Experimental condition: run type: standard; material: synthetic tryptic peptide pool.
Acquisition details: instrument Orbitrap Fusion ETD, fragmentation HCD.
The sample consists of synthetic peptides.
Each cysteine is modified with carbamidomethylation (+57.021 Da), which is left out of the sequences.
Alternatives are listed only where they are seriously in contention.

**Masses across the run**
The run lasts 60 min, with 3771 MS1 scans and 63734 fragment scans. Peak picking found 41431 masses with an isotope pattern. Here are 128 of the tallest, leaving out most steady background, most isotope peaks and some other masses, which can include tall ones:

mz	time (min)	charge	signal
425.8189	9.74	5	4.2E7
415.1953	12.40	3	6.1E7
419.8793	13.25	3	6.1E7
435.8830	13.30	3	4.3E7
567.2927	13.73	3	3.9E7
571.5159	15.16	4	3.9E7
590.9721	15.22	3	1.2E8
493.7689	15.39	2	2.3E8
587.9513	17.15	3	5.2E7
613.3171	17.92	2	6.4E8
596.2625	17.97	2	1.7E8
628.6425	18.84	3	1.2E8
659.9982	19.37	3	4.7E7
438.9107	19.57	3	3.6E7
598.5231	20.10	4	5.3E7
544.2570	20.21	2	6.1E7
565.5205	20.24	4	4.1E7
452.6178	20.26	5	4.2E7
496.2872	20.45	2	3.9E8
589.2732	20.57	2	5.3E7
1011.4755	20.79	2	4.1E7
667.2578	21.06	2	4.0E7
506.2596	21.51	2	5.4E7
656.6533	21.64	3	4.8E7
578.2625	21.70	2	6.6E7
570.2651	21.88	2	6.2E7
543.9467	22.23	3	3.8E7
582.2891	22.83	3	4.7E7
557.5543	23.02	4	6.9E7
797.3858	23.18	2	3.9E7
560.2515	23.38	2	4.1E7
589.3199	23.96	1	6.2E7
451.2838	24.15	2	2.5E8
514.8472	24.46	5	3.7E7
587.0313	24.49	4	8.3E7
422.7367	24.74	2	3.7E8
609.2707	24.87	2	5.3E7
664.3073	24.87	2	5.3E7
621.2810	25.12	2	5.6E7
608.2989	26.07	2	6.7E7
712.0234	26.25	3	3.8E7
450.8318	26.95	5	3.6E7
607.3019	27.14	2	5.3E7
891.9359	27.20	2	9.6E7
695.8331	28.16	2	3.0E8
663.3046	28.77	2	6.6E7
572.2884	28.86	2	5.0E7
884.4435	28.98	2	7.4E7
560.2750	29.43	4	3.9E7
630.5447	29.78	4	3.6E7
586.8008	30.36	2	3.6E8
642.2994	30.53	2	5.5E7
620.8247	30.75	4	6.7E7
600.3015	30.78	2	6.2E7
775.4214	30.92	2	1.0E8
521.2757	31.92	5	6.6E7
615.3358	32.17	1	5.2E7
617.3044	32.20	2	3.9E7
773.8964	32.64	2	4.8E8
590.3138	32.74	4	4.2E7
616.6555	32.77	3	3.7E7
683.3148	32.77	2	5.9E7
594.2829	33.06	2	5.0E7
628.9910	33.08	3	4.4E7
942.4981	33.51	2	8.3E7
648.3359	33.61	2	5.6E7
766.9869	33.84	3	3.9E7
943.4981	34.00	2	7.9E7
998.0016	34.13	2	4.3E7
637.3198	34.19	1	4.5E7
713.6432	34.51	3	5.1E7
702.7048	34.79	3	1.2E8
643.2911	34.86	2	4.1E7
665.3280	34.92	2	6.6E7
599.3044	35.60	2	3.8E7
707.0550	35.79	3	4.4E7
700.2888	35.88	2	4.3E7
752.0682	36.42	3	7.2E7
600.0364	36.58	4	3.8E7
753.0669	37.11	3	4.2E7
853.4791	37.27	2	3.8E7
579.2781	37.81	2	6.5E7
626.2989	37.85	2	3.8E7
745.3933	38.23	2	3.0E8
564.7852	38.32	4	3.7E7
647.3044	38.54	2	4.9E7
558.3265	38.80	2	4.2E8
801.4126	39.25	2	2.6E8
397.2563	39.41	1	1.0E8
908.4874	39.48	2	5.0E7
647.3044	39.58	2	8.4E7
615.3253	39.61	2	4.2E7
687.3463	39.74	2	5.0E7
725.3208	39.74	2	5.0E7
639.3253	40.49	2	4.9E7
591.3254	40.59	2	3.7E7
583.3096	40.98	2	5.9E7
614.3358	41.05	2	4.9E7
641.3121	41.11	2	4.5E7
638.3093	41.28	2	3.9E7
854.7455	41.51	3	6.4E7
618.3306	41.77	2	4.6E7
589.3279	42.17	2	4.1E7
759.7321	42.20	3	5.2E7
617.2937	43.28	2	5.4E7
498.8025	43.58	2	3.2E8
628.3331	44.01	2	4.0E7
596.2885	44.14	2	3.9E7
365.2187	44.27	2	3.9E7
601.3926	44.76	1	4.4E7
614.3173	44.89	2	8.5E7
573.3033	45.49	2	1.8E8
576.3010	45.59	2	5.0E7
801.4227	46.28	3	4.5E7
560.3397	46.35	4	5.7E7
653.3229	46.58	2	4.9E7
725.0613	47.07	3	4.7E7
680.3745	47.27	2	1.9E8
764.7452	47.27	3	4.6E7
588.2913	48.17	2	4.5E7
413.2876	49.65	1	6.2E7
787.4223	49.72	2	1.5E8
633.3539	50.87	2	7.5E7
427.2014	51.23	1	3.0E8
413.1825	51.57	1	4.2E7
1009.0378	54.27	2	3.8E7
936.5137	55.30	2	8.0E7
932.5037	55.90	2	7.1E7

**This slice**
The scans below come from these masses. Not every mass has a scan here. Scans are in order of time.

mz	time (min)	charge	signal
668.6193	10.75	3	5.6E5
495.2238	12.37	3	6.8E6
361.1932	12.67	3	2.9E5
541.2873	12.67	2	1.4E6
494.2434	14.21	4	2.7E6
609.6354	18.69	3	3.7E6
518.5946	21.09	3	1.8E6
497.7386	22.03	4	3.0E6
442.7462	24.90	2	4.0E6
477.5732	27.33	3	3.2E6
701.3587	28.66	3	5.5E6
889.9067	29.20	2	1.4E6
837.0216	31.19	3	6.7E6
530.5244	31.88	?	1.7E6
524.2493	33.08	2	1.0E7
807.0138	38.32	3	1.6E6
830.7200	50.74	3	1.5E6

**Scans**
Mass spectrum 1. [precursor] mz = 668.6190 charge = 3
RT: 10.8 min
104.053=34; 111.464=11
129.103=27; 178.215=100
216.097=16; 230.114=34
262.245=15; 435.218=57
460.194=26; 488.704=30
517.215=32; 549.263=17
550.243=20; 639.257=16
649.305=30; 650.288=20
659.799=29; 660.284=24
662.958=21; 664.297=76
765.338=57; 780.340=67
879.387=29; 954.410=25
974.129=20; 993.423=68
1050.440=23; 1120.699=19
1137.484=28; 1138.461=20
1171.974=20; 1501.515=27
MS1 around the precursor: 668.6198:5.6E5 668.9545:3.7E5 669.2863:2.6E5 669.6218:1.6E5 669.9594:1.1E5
Sequence: KMSGGSTMSSGGGNTNN[+0.9840]SNSK 60%; or KMSGGSTMSSGGGNTN[+0.9840]NSNSK 30%
Localization is not certain.
Fragment assignments, taking the likeliest candidate: 435.218: y_4, 550.243: y_5, 664.297: y_6, 765.338: y_7, 879.387: y_8, 993.423: y_10, 1050.440: y_11, 1137.484: y_12, 649.305: b_7, 780.340: b_8, 954.410: b_10, 129.103: y_1-H2O, 460.194: y_9-NH3²⁺, 488.704: y_10-NH3²⁺, 517.215: y_11-NH3²⁺, 662.958: precursor-NH3³⁺, 216.097: internal NT, 104.053: immonium M

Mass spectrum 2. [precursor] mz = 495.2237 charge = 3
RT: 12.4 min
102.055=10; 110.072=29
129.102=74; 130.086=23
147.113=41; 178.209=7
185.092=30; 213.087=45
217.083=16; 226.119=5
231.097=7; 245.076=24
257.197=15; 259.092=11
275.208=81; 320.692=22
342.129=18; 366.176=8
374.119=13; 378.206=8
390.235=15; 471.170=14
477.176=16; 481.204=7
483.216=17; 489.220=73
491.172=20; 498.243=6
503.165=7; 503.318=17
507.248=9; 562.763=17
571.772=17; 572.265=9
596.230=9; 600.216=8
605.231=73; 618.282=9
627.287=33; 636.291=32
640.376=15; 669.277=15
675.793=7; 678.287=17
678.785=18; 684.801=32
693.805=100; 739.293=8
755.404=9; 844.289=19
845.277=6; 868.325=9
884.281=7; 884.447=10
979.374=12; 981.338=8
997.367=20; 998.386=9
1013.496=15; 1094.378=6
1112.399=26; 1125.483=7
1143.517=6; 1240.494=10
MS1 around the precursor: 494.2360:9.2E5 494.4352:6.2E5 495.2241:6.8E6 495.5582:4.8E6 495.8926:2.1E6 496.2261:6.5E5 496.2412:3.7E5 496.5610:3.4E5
Sequence: PDEEEEDHIDKK 99%
Fragment assignments: 147.113: y_1, 275.208: y_2, 390.235: y_3, 503.318: y_4, 640.376: y_5, 320.692: y_5²⁺, 755.404: y_6, 378.206: y_6²⁺, 884.447: y_7, 1013.496: y_8, 507.248: y_8²⁺, 571.772: y_9²⁺, 636.291: y_10²⁺, 693.805: y_11²⁺, 213.087: b_2, 342.129: b_3, 471.170: b_4, 600.216: b_5, 844.289: b_7, 981.338: b_8, 491.172: b_8²⁺, 605.231: b_10²⁺, 669.277: b_11²⁺, 129.102: y_1-H2O, 130.086: y_1-NH3, 257.197: y_2-H2O, 498.243: y_8-H2O²⁺, 562.763: y_9-H2O²⁺, 627.287: y_10-H2O²⁺, 684.801: y_11-H2O²⁺, 596.230: b_10-H2O²⁺, 185.092: a_2, 489.220: precursor-H2O³⁺, 217.083: internal DE-CO, 231.097: internal EE-CO, 245.076: internal DE, 259.092: internal EE, 366.176: internal DHI, 374.119: internal DEE, 481.204: internal DHID, 503.165: internal DEEE, 102.055: immonium E, 110.072: immonium H, 572.265: y_9²⁺ iso1

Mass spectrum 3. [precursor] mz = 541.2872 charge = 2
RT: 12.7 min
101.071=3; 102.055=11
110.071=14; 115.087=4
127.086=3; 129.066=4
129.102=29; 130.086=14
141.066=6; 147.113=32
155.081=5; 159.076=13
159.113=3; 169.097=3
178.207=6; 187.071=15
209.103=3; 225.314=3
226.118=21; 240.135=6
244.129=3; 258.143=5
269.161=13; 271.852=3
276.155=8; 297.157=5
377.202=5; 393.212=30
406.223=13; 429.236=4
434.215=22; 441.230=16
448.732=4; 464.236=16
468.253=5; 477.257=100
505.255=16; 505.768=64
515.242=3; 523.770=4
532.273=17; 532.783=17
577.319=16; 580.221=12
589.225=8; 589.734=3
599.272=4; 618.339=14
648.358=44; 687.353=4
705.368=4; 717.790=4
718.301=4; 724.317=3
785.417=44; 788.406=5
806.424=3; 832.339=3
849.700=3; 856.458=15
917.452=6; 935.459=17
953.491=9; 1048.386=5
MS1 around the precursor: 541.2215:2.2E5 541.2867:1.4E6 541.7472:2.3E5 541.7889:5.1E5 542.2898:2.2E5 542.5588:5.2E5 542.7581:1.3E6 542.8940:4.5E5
Sequence: PAQHAISTEK 99%
Fragment assignments: 147.113: y_1, 276.155: y_2, 377.202: y_3, 464.236: y_4, 577.319: y_5, 648.358: y_6, 785.417: y_7, 393.212: y_7²⁺, 169.097: b_2, 297.157: b_3, 434.215: b_4, 505.255: b_5, 618.339: b_6, 705.368: b_7, 806.424: b_8, 935.459: b_9, 129.102: y_1-H2O, 130.086: y_1-NH3, 258.143: y_2-H2O, 448.732: y_8-NH3²⁺, 687.353: b_7-H2O, 788.406: b_8-H2O, 917.452: b_9-H2O, 269.161: a_3, 406.223: a_4, 477.257: a_5, 209.103: internal HA, 101.071: immonium Q, 102.055: immonium E, 110.071: immonium H

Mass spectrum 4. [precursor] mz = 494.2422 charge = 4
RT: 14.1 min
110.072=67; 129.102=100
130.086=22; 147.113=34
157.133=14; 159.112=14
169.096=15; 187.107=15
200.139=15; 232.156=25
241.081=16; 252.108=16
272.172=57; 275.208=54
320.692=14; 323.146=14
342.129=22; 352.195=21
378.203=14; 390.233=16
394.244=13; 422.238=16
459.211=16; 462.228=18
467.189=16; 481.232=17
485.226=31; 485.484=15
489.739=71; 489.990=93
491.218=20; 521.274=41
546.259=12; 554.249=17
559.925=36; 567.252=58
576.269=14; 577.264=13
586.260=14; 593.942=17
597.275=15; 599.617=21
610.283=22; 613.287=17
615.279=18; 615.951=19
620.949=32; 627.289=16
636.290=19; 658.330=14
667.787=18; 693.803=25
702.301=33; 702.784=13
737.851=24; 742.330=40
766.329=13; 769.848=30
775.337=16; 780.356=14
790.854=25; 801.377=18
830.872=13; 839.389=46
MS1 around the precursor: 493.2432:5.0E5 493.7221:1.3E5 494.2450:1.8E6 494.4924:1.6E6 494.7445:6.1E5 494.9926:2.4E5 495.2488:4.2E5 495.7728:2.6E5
Compared with scan 2, the neutral mass is about 490.29 Da heavier. Recurring here: that scan's y_1, y_2, y_3, y_5²⁺, y_6²⁺, y_10²⁺ and y_11²⁺.
Sequence: PAKPPPDEEEEDHIDKK 99%
Fragment assignments: 147.113: y_1, 275.208: y_2, 390.233: y_3, 320.692: y_5²⁺, 378.203: y_6²⁺, 636.290: y_10²⁺, 693.803: y_11²⁺, 742.330: y_12²⁺, 790.854: y_13²⁺, 839.389: y_14²⁺, 559.925: y_14³⁺, 169.096: b_2, 394.244: b_4, 352.195: b_7²⁺, 481.232: b_9²⁺, 610.283: b_11²⁺, 667.787: b_12²⁺, 491.218: b_13³⁺, 567.252: b_15³⁺, 129.102: y_1-H2O, 130.086: y_1-NH3, 187.107: y_3-NH3²⁺, 627.289: y_10-H2O²⁺, 830.872: y_14-NH3²⁺, 489.739: precursor-H2O⁴⁺, 489.990: precursor-NH3⁴⁺, 200.139: internal AK, 342.129: internal PDE, 110.072: immonium H

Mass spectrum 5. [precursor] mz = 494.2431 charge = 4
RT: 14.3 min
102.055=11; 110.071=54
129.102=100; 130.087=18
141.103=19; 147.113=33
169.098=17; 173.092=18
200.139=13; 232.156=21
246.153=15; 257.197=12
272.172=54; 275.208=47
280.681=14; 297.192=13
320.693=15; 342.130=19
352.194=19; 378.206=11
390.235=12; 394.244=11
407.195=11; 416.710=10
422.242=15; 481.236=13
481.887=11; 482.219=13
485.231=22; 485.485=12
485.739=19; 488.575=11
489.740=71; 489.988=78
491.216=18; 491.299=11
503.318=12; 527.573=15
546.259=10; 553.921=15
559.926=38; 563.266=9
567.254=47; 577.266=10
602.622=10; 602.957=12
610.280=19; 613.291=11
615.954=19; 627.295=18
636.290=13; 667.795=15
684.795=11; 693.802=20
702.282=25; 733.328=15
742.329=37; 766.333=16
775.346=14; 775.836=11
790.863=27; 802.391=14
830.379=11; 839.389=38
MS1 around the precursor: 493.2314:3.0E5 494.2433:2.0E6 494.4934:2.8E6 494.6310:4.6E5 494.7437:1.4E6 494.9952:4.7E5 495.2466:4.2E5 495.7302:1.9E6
The same precursor as scan 4 and at about the same time. Recurring here: scan 4's y_5²⁺, y_6²⁺, y_10²⁺, y_11²⁺, y_12²⁺, y_13²⁺, y_14²⁺ and y_14³⁺.
Sequence: PAKPPPDEEEEDHIDKK 99%
Fragment assignments: 147.113: y_1, 275.208: y_2, 390.235: y_3, 503.318: y_4, 320.693: y_5²⁺, 378.206: y_6²⁺, 636.290: y_10²⁺, 693.802: y_11²⁺, 742.329: y_12²⁺, 790.863: y_13²⁺, 527.573: y_13³⁺, 839.389: y_14²⁺, 559.926: y_14³⁺, 602.622: y_15³⁺, 169.098: b_2, 297.192: b_3, 394.244: b_4, 491.299: b_5, 246.153: b_5²⁺, 352.194: b_7²⁺, 416.710: b_8²⁺, 481.236: b_9²⁺, 610.280: b_11²⁺, 667.795: b_12²⁺, 491.216: b_13³⁺, 567.254: b_15³⁺, 129.102: y_1-H2O, 130.087: y_1-NH3, 257.197: y_2-H2O, 684.795: y_11-H2O²⁺, 733.328: y_12-H2O²⁺, 830.379: y_14-H2O²⁺, 141.103: a_2, 489.740: precursor-H2O⁴⁺, 489.988: precursor-NH3⁴⁺, 200.139: internal AK, 342.130: internal PDE, 407.195: internal PPPD, 102.055: immonium E, 110.071: immonium H, 602.957: y_15³⁺ iso1

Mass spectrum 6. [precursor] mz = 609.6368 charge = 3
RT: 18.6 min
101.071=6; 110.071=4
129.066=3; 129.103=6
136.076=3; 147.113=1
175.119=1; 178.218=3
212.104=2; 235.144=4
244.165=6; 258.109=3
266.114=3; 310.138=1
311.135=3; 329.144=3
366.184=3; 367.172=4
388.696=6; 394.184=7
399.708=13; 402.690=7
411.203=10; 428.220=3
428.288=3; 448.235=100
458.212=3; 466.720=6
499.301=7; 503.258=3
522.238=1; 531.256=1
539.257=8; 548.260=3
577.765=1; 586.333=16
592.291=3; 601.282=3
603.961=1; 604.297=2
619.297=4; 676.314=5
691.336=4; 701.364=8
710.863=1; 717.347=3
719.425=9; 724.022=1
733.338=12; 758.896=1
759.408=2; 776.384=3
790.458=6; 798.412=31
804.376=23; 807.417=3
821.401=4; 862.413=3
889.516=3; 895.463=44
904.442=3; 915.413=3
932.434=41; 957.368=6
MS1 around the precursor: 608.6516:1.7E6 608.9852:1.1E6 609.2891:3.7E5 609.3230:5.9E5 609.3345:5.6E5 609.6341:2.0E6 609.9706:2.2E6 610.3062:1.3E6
Sequence: AGAGHPGAGGAQPPDSPAGVR 99%
Fragment assignments: 175.119: y_1, 499.301: y_5, 586.333: y_6, 701.364: y_7, 798.412: y_8, 399.708: y_8²⁺, 895.463: y_9, 448.235: y_9²⁺, 129.066: b_2, 394.184: b_5, 548.260: b_7, 619.297: b_8, 676.314: b_9, 733.338: b_10, 367.172: b_10²⁺, 804.376: b_11, 402.690: b_11²⁺, 932.434: b_12, 466.720: b_12²⁺, 503.258: y_10-H2O²⁺, 601.282: b_8-H2O, 915.413: b_12-NH3, 458.212: b_12-NH3²⁺, 101.071: a_2, 366.184: a_5, 776.384: a_11, 904.442: a_12, 603.961: precursor-NH3³⁺, 310.138: internal PPD, 411.203: internal PGAGGA, 110.071: immonium H, 604.297: precursor-NH3³⁺ iso1

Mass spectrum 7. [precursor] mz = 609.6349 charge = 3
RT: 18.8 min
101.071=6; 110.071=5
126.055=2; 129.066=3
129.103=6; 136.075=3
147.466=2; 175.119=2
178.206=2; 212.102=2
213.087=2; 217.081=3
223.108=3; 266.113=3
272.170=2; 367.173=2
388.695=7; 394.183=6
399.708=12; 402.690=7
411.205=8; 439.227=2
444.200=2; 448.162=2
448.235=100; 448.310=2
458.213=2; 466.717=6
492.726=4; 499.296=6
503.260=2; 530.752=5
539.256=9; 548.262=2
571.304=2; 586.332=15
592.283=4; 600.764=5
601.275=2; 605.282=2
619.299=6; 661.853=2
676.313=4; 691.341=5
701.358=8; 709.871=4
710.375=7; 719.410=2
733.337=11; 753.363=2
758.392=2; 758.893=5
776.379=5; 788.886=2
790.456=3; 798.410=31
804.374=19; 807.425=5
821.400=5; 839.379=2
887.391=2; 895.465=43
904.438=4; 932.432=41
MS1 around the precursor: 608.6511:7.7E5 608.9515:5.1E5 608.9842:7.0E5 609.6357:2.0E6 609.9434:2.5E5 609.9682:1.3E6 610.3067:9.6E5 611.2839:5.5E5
Same precursor as scan 6 and at about the same time. Recurring here: that scan's y_1, y_5, y_6, y_7, y_8, y_8²⁺, y_9 and y_9²⁺.
Sequence: AGAGHPGAGGAQPPDSPAGVR 99%
Fragment assignments: 175.119: y_1, 499.296: y_5, 586.332: y_6, 701.358: y_7, 798.410: y_8, 399.708: y_8²⁺, 895.465: y_9, 448.235: y_9²⁺, 129.066: b_2, 394.183: b_5, 548.262: b_7, 619.299: b_8, 676.313: b_9, 733.337: b_10, 367.173: b_10²⁺, 804.374: b_11, 402.690: b_11²⁺, 932.432: b_12, 466.717: b_12²⁺, 439.227: y_9-H2O²⁺, 503.260: y_10-H2O²⁺, 101.071: a_2, 776.379: a_11, 904.438: a_12, 213.087: internal PD, 411.205: internal PGAGGA, 110.071: immonium H

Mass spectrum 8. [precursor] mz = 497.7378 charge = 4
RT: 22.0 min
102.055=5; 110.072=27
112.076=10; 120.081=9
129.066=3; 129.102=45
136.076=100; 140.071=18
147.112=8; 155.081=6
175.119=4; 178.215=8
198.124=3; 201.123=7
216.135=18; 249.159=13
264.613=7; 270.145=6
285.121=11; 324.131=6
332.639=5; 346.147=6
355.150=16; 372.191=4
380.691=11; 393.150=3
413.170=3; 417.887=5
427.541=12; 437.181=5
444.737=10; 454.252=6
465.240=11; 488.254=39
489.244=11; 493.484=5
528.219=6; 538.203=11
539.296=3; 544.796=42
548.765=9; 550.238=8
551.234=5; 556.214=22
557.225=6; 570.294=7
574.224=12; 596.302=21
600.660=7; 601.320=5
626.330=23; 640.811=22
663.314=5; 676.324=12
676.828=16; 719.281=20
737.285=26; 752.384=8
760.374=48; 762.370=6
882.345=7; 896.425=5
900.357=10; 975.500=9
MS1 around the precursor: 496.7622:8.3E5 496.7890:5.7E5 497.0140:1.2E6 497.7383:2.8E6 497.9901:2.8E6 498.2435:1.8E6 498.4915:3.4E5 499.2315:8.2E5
Sequence: EGHSYYYISKPIHQHE 99%
Fragment assignments: 285.121: y_2, 550.238: y_4, 663.314: y_5, 760.374: y_6, 380.691: y_6²⁺, 444.737: y_7²⁺, 975.500: y_8, 488.254: y_8²⁺, 544.796: y_9²⁺, 626.330: y_10²⁺, 417.887: y_10³⁺, 324.131: b_3, 574.224: b_5, 737.285: b_6, 900.357: b_7, 393.150: b_4-H2O, 556.214: b_5-H2O, 719.281: b_6-H2O, 882.345: b_7-H2O, 102.055: a_1, 493.484: precursor-NH3⁴⁺, 198.124: internal SK-H2O, 201.123: internal IS, 216.135: internal SK, 110.072: immonium H, 136.076: immonium Y, 551.234: y_4 iso1, 557.225: b_5-H2O iso1

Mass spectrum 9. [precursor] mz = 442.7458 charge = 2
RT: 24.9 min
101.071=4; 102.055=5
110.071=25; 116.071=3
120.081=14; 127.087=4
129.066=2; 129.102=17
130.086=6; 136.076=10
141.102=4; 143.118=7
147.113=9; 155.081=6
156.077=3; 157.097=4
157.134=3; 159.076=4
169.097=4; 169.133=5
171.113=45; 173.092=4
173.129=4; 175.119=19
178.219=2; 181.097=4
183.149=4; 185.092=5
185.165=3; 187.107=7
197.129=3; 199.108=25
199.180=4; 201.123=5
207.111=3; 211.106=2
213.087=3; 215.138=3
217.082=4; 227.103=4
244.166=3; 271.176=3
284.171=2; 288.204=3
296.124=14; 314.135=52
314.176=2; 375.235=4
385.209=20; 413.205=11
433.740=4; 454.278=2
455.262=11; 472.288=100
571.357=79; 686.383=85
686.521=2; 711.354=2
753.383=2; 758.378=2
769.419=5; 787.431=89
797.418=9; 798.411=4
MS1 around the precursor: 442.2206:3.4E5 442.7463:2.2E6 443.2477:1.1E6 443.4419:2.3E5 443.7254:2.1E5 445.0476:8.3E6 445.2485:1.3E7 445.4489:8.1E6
Sequence: PTDVPSIR 99%
Fragment assignments: 175.119: y_1, 288.204: y_2, 375.235: y_3, 472.288: y_4, 571.357: y_5, 686.383: y_6, 787.431: y_7, 199.108: b_2, 314.135: b_3, 413.205: b_4, 271.176: y_2-NH3, 454.278: y_4-H2O, 455.262: y_4-NH3, 769.419: y_7-H2O, 181.097: b_2-H2O, 296.124: b_3-H2O, 171.113: a_2, 385.209: a_4, 433.740: precursor-H2O²⁺, 157.097: internal PS-CO, 169.133: internal VP-CO, 173.129: internal SI-CO, 185.092: internal PS, 197.129: internal VP, 201.123: internal SI, 217.082: internal TD

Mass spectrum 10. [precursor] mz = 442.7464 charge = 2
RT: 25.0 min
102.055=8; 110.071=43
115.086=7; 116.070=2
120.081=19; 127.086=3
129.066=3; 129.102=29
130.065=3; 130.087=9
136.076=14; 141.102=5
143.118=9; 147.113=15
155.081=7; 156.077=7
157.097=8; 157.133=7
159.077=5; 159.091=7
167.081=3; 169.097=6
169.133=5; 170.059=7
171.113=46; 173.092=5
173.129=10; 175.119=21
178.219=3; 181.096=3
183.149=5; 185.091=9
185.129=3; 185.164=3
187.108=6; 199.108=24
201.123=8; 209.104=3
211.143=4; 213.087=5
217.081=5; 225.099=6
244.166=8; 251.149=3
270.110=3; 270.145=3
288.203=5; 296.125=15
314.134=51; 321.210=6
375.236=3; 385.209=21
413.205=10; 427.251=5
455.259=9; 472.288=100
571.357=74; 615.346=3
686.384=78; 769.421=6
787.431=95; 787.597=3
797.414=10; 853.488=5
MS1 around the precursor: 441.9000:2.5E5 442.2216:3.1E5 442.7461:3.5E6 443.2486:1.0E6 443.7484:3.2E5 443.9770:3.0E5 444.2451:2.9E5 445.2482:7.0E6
The same precursor as scan 9 and at about the same time. The peaks in common include that scan's b_4, y_1, y_2, y_3, y_4, y_5, y_6 and y_7.
Sequence: PTDVPSIR 99%
Fragment assignments: 175.119: y_1, 288.203: y_2, 375.236: y_3, 472.288: y_4, 571.357: y_5, 686.384: y_6, 787.431: y_7, 199.108: b_2, 314.134: b_3, 413.205: b_4, 455.259: y_4-NH3, 769.421: y_7-H2O, 181.096: b_2-H2O, 296.125: b_3-H2O, 171.113: a_2, 385.209: a_4, 157.097: internal PS-CO, 167.081: internal PS-H2O, 173.129: internal SI-CO, 185.091: internal PS, 201.123: internal SI, 217.081: internal TD

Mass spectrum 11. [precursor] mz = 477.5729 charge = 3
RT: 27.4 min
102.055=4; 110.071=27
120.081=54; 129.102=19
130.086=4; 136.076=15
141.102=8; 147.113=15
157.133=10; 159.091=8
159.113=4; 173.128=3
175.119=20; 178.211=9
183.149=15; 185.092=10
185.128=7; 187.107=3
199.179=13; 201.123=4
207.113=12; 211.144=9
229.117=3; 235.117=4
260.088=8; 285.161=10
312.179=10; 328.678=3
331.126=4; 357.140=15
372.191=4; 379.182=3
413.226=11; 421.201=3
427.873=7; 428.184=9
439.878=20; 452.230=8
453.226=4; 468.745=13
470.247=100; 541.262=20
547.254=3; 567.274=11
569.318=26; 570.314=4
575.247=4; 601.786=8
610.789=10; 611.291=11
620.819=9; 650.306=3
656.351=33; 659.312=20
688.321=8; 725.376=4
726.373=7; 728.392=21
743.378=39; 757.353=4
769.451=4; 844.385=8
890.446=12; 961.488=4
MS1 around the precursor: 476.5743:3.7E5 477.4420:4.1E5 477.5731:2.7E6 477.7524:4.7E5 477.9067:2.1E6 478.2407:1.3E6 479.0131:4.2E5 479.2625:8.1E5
Sequence: LPSGDAFSSVGTHR 99%
Fragment assignments: 175.119: y_1, 312.179: y_2, 413.226: y_3, 207.113: y_3²⁺, 470.247: y_4, 569.318: y_5, 285.161: y_5²⁺, 656.351: y_6, 328.678: y_6²⁺, 743.378: y_7, 372.191: y_7²⁺, 890.446: y_8, 567.274: y_11²⁺, 610.789: y_12²⁺, 659.312: y_13²⁺, 439.878: y_13³⁺, 211.144: b_2, 541.262: b_6, 688.321: b_7, 452.230: y_4-H2O, 453.226: y_4-NH3, 725.376: y_7-H2O, 601.786: y_12-H2O²⁺, 650.306: y_13-H2O²⁺, 757.353: b_8-H2O, 844.385: b_9-H2O, 183.149: a_2, 159.113: internal SV-CO, 185.092: internal PS, 187.107: internal SV, 260.088: internal SGD, 331.126: internal SGDA, 357.140: internal PSGD, 428.184: internal PSGDA, 575.247: internal PSGDAF, 110.071: immonium H, 120.081: immonium F, 570.314: y_5 iso1, 611.291: y_12²⁺ iso1

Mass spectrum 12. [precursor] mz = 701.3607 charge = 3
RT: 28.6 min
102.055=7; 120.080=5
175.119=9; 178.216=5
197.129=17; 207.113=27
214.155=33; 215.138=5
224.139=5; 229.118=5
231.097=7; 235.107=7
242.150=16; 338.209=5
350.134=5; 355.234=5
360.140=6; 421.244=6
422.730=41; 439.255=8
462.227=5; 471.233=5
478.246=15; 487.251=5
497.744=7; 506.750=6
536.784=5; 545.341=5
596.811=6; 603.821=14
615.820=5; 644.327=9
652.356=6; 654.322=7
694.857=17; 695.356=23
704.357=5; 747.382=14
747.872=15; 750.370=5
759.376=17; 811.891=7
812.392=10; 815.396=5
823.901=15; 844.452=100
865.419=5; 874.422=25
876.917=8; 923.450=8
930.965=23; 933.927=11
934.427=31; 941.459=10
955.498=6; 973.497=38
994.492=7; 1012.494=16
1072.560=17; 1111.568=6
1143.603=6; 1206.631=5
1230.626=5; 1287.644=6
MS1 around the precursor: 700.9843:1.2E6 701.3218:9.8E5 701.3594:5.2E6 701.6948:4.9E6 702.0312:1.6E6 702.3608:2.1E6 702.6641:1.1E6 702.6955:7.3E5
Sequence: QIITEETGSAVEPSDEIKR 99%
Fragment assignments: 175.119: y_1, 545.341: y_4, 844.452: y_7, 422.730: y_7²⁺, 973.497: y_8, 487.251: y_8²⁺, 1072.560: y_9, 536.784: y_9²⁺, 1143.603: y_10, 1230.626: y_11, 615.820: y_11²⁺, 1287.644: y_12, 644.327: y_12²⁺, 694.857: y_13²⁺, 759.376: y_14²⁺, 823.901: y_15²⁺, 874.422: y_16²⁺, 930.965: y_17²⁺, 242.150: b_2, 355.234: b_3, 478.246: y_8-H2O²⁺, 750.370: y_14-H2O²⁺, 865.419: y_16-H2O²⁺, 224.139: b_2-H2O, 338.209: b_3-NH3, 439.255: b_4-NH3, 941.459: b_9-H2O, 1012.494: b_10-H2O, 1111.568: b_11-H2O, 214.155: a_2, 695.356: precursor-H2O³⁺, 197.129: internal IT-H2O, 215.138: internal IT, 229.118: internal VE, 231.097: internal TE, 360.140: internal TEE, 102.055: immonium E

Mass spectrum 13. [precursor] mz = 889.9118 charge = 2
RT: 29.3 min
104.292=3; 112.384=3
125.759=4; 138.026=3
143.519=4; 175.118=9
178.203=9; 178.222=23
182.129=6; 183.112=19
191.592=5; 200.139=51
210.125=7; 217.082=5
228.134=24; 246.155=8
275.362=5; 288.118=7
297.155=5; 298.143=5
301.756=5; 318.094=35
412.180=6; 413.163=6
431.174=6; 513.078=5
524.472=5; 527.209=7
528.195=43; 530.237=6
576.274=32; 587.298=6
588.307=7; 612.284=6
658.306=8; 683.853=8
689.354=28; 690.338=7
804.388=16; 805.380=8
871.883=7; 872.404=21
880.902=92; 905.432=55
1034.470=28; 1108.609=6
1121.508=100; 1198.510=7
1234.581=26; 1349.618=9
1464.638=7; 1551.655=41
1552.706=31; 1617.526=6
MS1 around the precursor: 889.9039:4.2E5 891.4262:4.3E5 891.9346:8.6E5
Sequence: QVSDDLSETDISNEAR 90%
Fragment assignments: 175.118: y_1, 246.155: y_2, 576.274: y_5, 689.354: y_6, 804.388: y_7, 905.432: y_8, 1034.470: y_9, 1121.508: y_10, 1234.581: y_11, 1349.618: y_12, 1464.638: y_13, 1551.655: y_14, 228.134: b_2, 658.306: b_6, 210.125: b_2-H2O, 297.155: b_3-H2O, 298.143: b_3-NH3, 412.180: b_4-H2O, 413.163: b_4-NH3, 527.209: b_5-H2O, 528.195: b_5-NH3, 200.139: a_2, 880.902: precursor-H2O²⁺, 217.082: internal SE, 318.094: internal SDD, 431.174: internal SDDL, 805.380: y_7 iso1

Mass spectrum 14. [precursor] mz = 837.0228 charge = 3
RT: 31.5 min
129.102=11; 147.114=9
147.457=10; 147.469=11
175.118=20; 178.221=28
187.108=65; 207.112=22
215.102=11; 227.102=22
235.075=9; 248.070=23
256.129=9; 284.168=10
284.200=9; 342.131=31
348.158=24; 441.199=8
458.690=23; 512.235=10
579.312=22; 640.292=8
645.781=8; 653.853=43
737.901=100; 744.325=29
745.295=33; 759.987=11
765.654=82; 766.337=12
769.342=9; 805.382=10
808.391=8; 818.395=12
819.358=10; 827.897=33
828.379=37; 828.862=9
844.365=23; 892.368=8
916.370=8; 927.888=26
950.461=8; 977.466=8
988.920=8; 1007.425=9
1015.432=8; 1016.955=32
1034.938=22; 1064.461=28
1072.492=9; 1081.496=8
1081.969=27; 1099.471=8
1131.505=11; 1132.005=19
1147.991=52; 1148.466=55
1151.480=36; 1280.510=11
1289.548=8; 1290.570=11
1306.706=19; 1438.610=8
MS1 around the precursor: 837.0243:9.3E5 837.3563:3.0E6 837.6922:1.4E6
Sequence: DVPEDVAQEM[+15.9949]VESGYVCEGDHK 99%
Fragment assignments: 147.114: y_1, 284.168: y_2, 745.295: y_6, 844.365: y_7, 1007.425: y_8, 1064.461: y_9, 1151.480: y_10, 1280.510: y_11, 892.368: y_15²⁺, 927.888: y_16²⁺, 1034.938: y_18²⁺, 1099.471: y_19²⁺, 1147.991: y_20²⁺, 765.654: y_20³⁺, 215.102: b_2, 441.199: b_4, 129.102: y_1-H2O, 187.108: a_2, 342.131: internal PED, 512.235: internal PEDVA, 640.292: internal PEDVAQ

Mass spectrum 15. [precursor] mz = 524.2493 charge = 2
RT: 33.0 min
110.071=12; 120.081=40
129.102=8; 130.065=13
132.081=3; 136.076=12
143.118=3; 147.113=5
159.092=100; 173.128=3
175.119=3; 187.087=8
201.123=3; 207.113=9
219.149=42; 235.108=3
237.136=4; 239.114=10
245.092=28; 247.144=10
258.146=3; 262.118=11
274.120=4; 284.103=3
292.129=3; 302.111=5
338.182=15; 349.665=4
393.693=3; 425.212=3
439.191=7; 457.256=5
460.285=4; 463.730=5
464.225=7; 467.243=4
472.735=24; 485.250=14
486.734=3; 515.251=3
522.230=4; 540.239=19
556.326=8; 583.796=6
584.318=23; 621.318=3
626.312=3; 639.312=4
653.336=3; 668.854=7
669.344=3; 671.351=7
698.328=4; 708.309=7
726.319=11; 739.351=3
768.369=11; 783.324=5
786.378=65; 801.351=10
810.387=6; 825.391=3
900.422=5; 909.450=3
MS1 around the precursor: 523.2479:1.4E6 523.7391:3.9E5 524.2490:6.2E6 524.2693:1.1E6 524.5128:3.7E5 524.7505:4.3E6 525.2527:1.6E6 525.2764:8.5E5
Sequence: FVTHVSDWG 99%
Fragment assignments: 262.118: y_2, 801.351: y_7, 900.422: y_8, 247.144: b_2, 485.250: b_4, 584.318: b_5, 671.351: b_6, 786.378: b_7, 393.693: b_7²⁺, 486.734: b_8²⁺, 467.243: b_4-H2O, 653.336: b_6-H2O, 768.369: b_7-H2O, 219.149: a_2, 457.256: a_4, 556.326: a_5, 173.128: internal VT-CO, 201.123: internal VT, 237.136: internal HV, 239.114: internal TH, 274.120: internal DW-CO, 302.111: internal DW, 338.182: internal VTH, 425.212: internal THVS, 439.191: internal HVSD, 110.071: immonium H, 120.081: immonium F, 159.092: immonium W

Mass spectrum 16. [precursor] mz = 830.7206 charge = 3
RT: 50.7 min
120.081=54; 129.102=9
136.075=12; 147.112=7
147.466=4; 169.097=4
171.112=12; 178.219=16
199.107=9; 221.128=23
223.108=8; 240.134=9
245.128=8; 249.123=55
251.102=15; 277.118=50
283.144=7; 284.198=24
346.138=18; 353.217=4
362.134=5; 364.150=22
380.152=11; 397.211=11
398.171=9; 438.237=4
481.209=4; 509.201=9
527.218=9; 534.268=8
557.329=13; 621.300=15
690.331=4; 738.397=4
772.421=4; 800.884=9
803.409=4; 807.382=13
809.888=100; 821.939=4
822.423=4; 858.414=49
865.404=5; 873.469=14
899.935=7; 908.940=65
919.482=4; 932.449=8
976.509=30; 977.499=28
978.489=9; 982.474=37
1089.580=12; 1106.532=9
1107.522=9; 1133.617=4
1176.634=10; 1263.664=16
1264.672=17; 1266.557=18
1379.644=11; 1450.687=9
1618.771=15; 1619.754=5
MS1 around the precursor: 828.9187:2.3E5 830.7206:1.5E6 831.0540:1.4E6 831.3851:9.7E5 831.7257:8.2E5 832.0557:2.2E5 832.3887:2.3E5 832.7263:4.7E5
Sequence: FESYFPTPAALCEGLWSHSYK 99%
Fragment assignments: 147.112: y_1, 397.211: y_3, 199.107: y_3²⁺, 534.268: y_4, 621.300: y_5, 807.382: y_6, 1106.532: y_9, 1266.557: y_10, 1379.644: y_11, 690.331: y_11²⁺, 1450.687: y_12, 1618.771: y_14, 809.888: y_14²⁺, 908.940: y_16²⁺, 982.474: y_17²⁺, 1107.522: y_19²⁺, 277.118: b_2, 364.150: b_3, 527.218: b_4, 129.102: y_1-H2O, 800.884: y_14-H2O²⁺, 899.935: y_16-H2O²⁺, 346.138: b_3-H2O, 509.201: b_4-H2O, 249.123: a_2, 169.097: internal PA, 171.112: internal GL, 223.108: internal SY-CO, 240.134: internal PAA, 245.128: internal FP, 251.102: internal SY, 353.217: internal PAAL, 362.134: internal ESY-H2O, 380.152: internal ESY, 398.171: internal SYF, 438.237: internal PTPAA, 120.081: immonium F, 136.075: immonium Y, 1619.754: y_14 iso1

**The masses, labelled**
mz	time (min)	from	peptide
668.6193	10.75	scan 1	KMSGGSTMSSGGGNTNN[+0.9840]SNSK (site uncertain)
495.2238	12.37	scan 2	PDEEEEDHIDKK
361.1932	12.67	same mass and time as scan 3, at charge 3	PAQHAISTEK
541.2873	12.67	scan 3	PAQHAISTEK
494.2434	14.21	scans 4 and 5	PAKPPPDEEEEDHIDKK
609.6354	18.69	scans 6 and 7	AGAGHPGAGGAQPPDSPAGVR
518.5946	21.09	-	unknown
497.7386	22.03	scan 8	EGHSYYYISKPIHQHE
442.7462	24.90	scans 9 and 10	PTDVPSIR
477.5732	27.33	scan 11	LPSGDAFSSVGTHR
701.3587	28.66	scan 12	QIITEETGSAVEPSDEIKR
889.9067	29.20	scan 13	QVSDDLSETDISNEAR
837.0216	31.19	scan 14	DVPEDVAQEM[+15.9949]VESGYVCEGDHK
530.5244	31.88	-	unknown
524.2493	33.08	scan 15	FVTHVSDWG
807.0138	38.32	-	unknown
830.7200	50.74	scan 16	FESYFPTPAALCEGLWSHSYK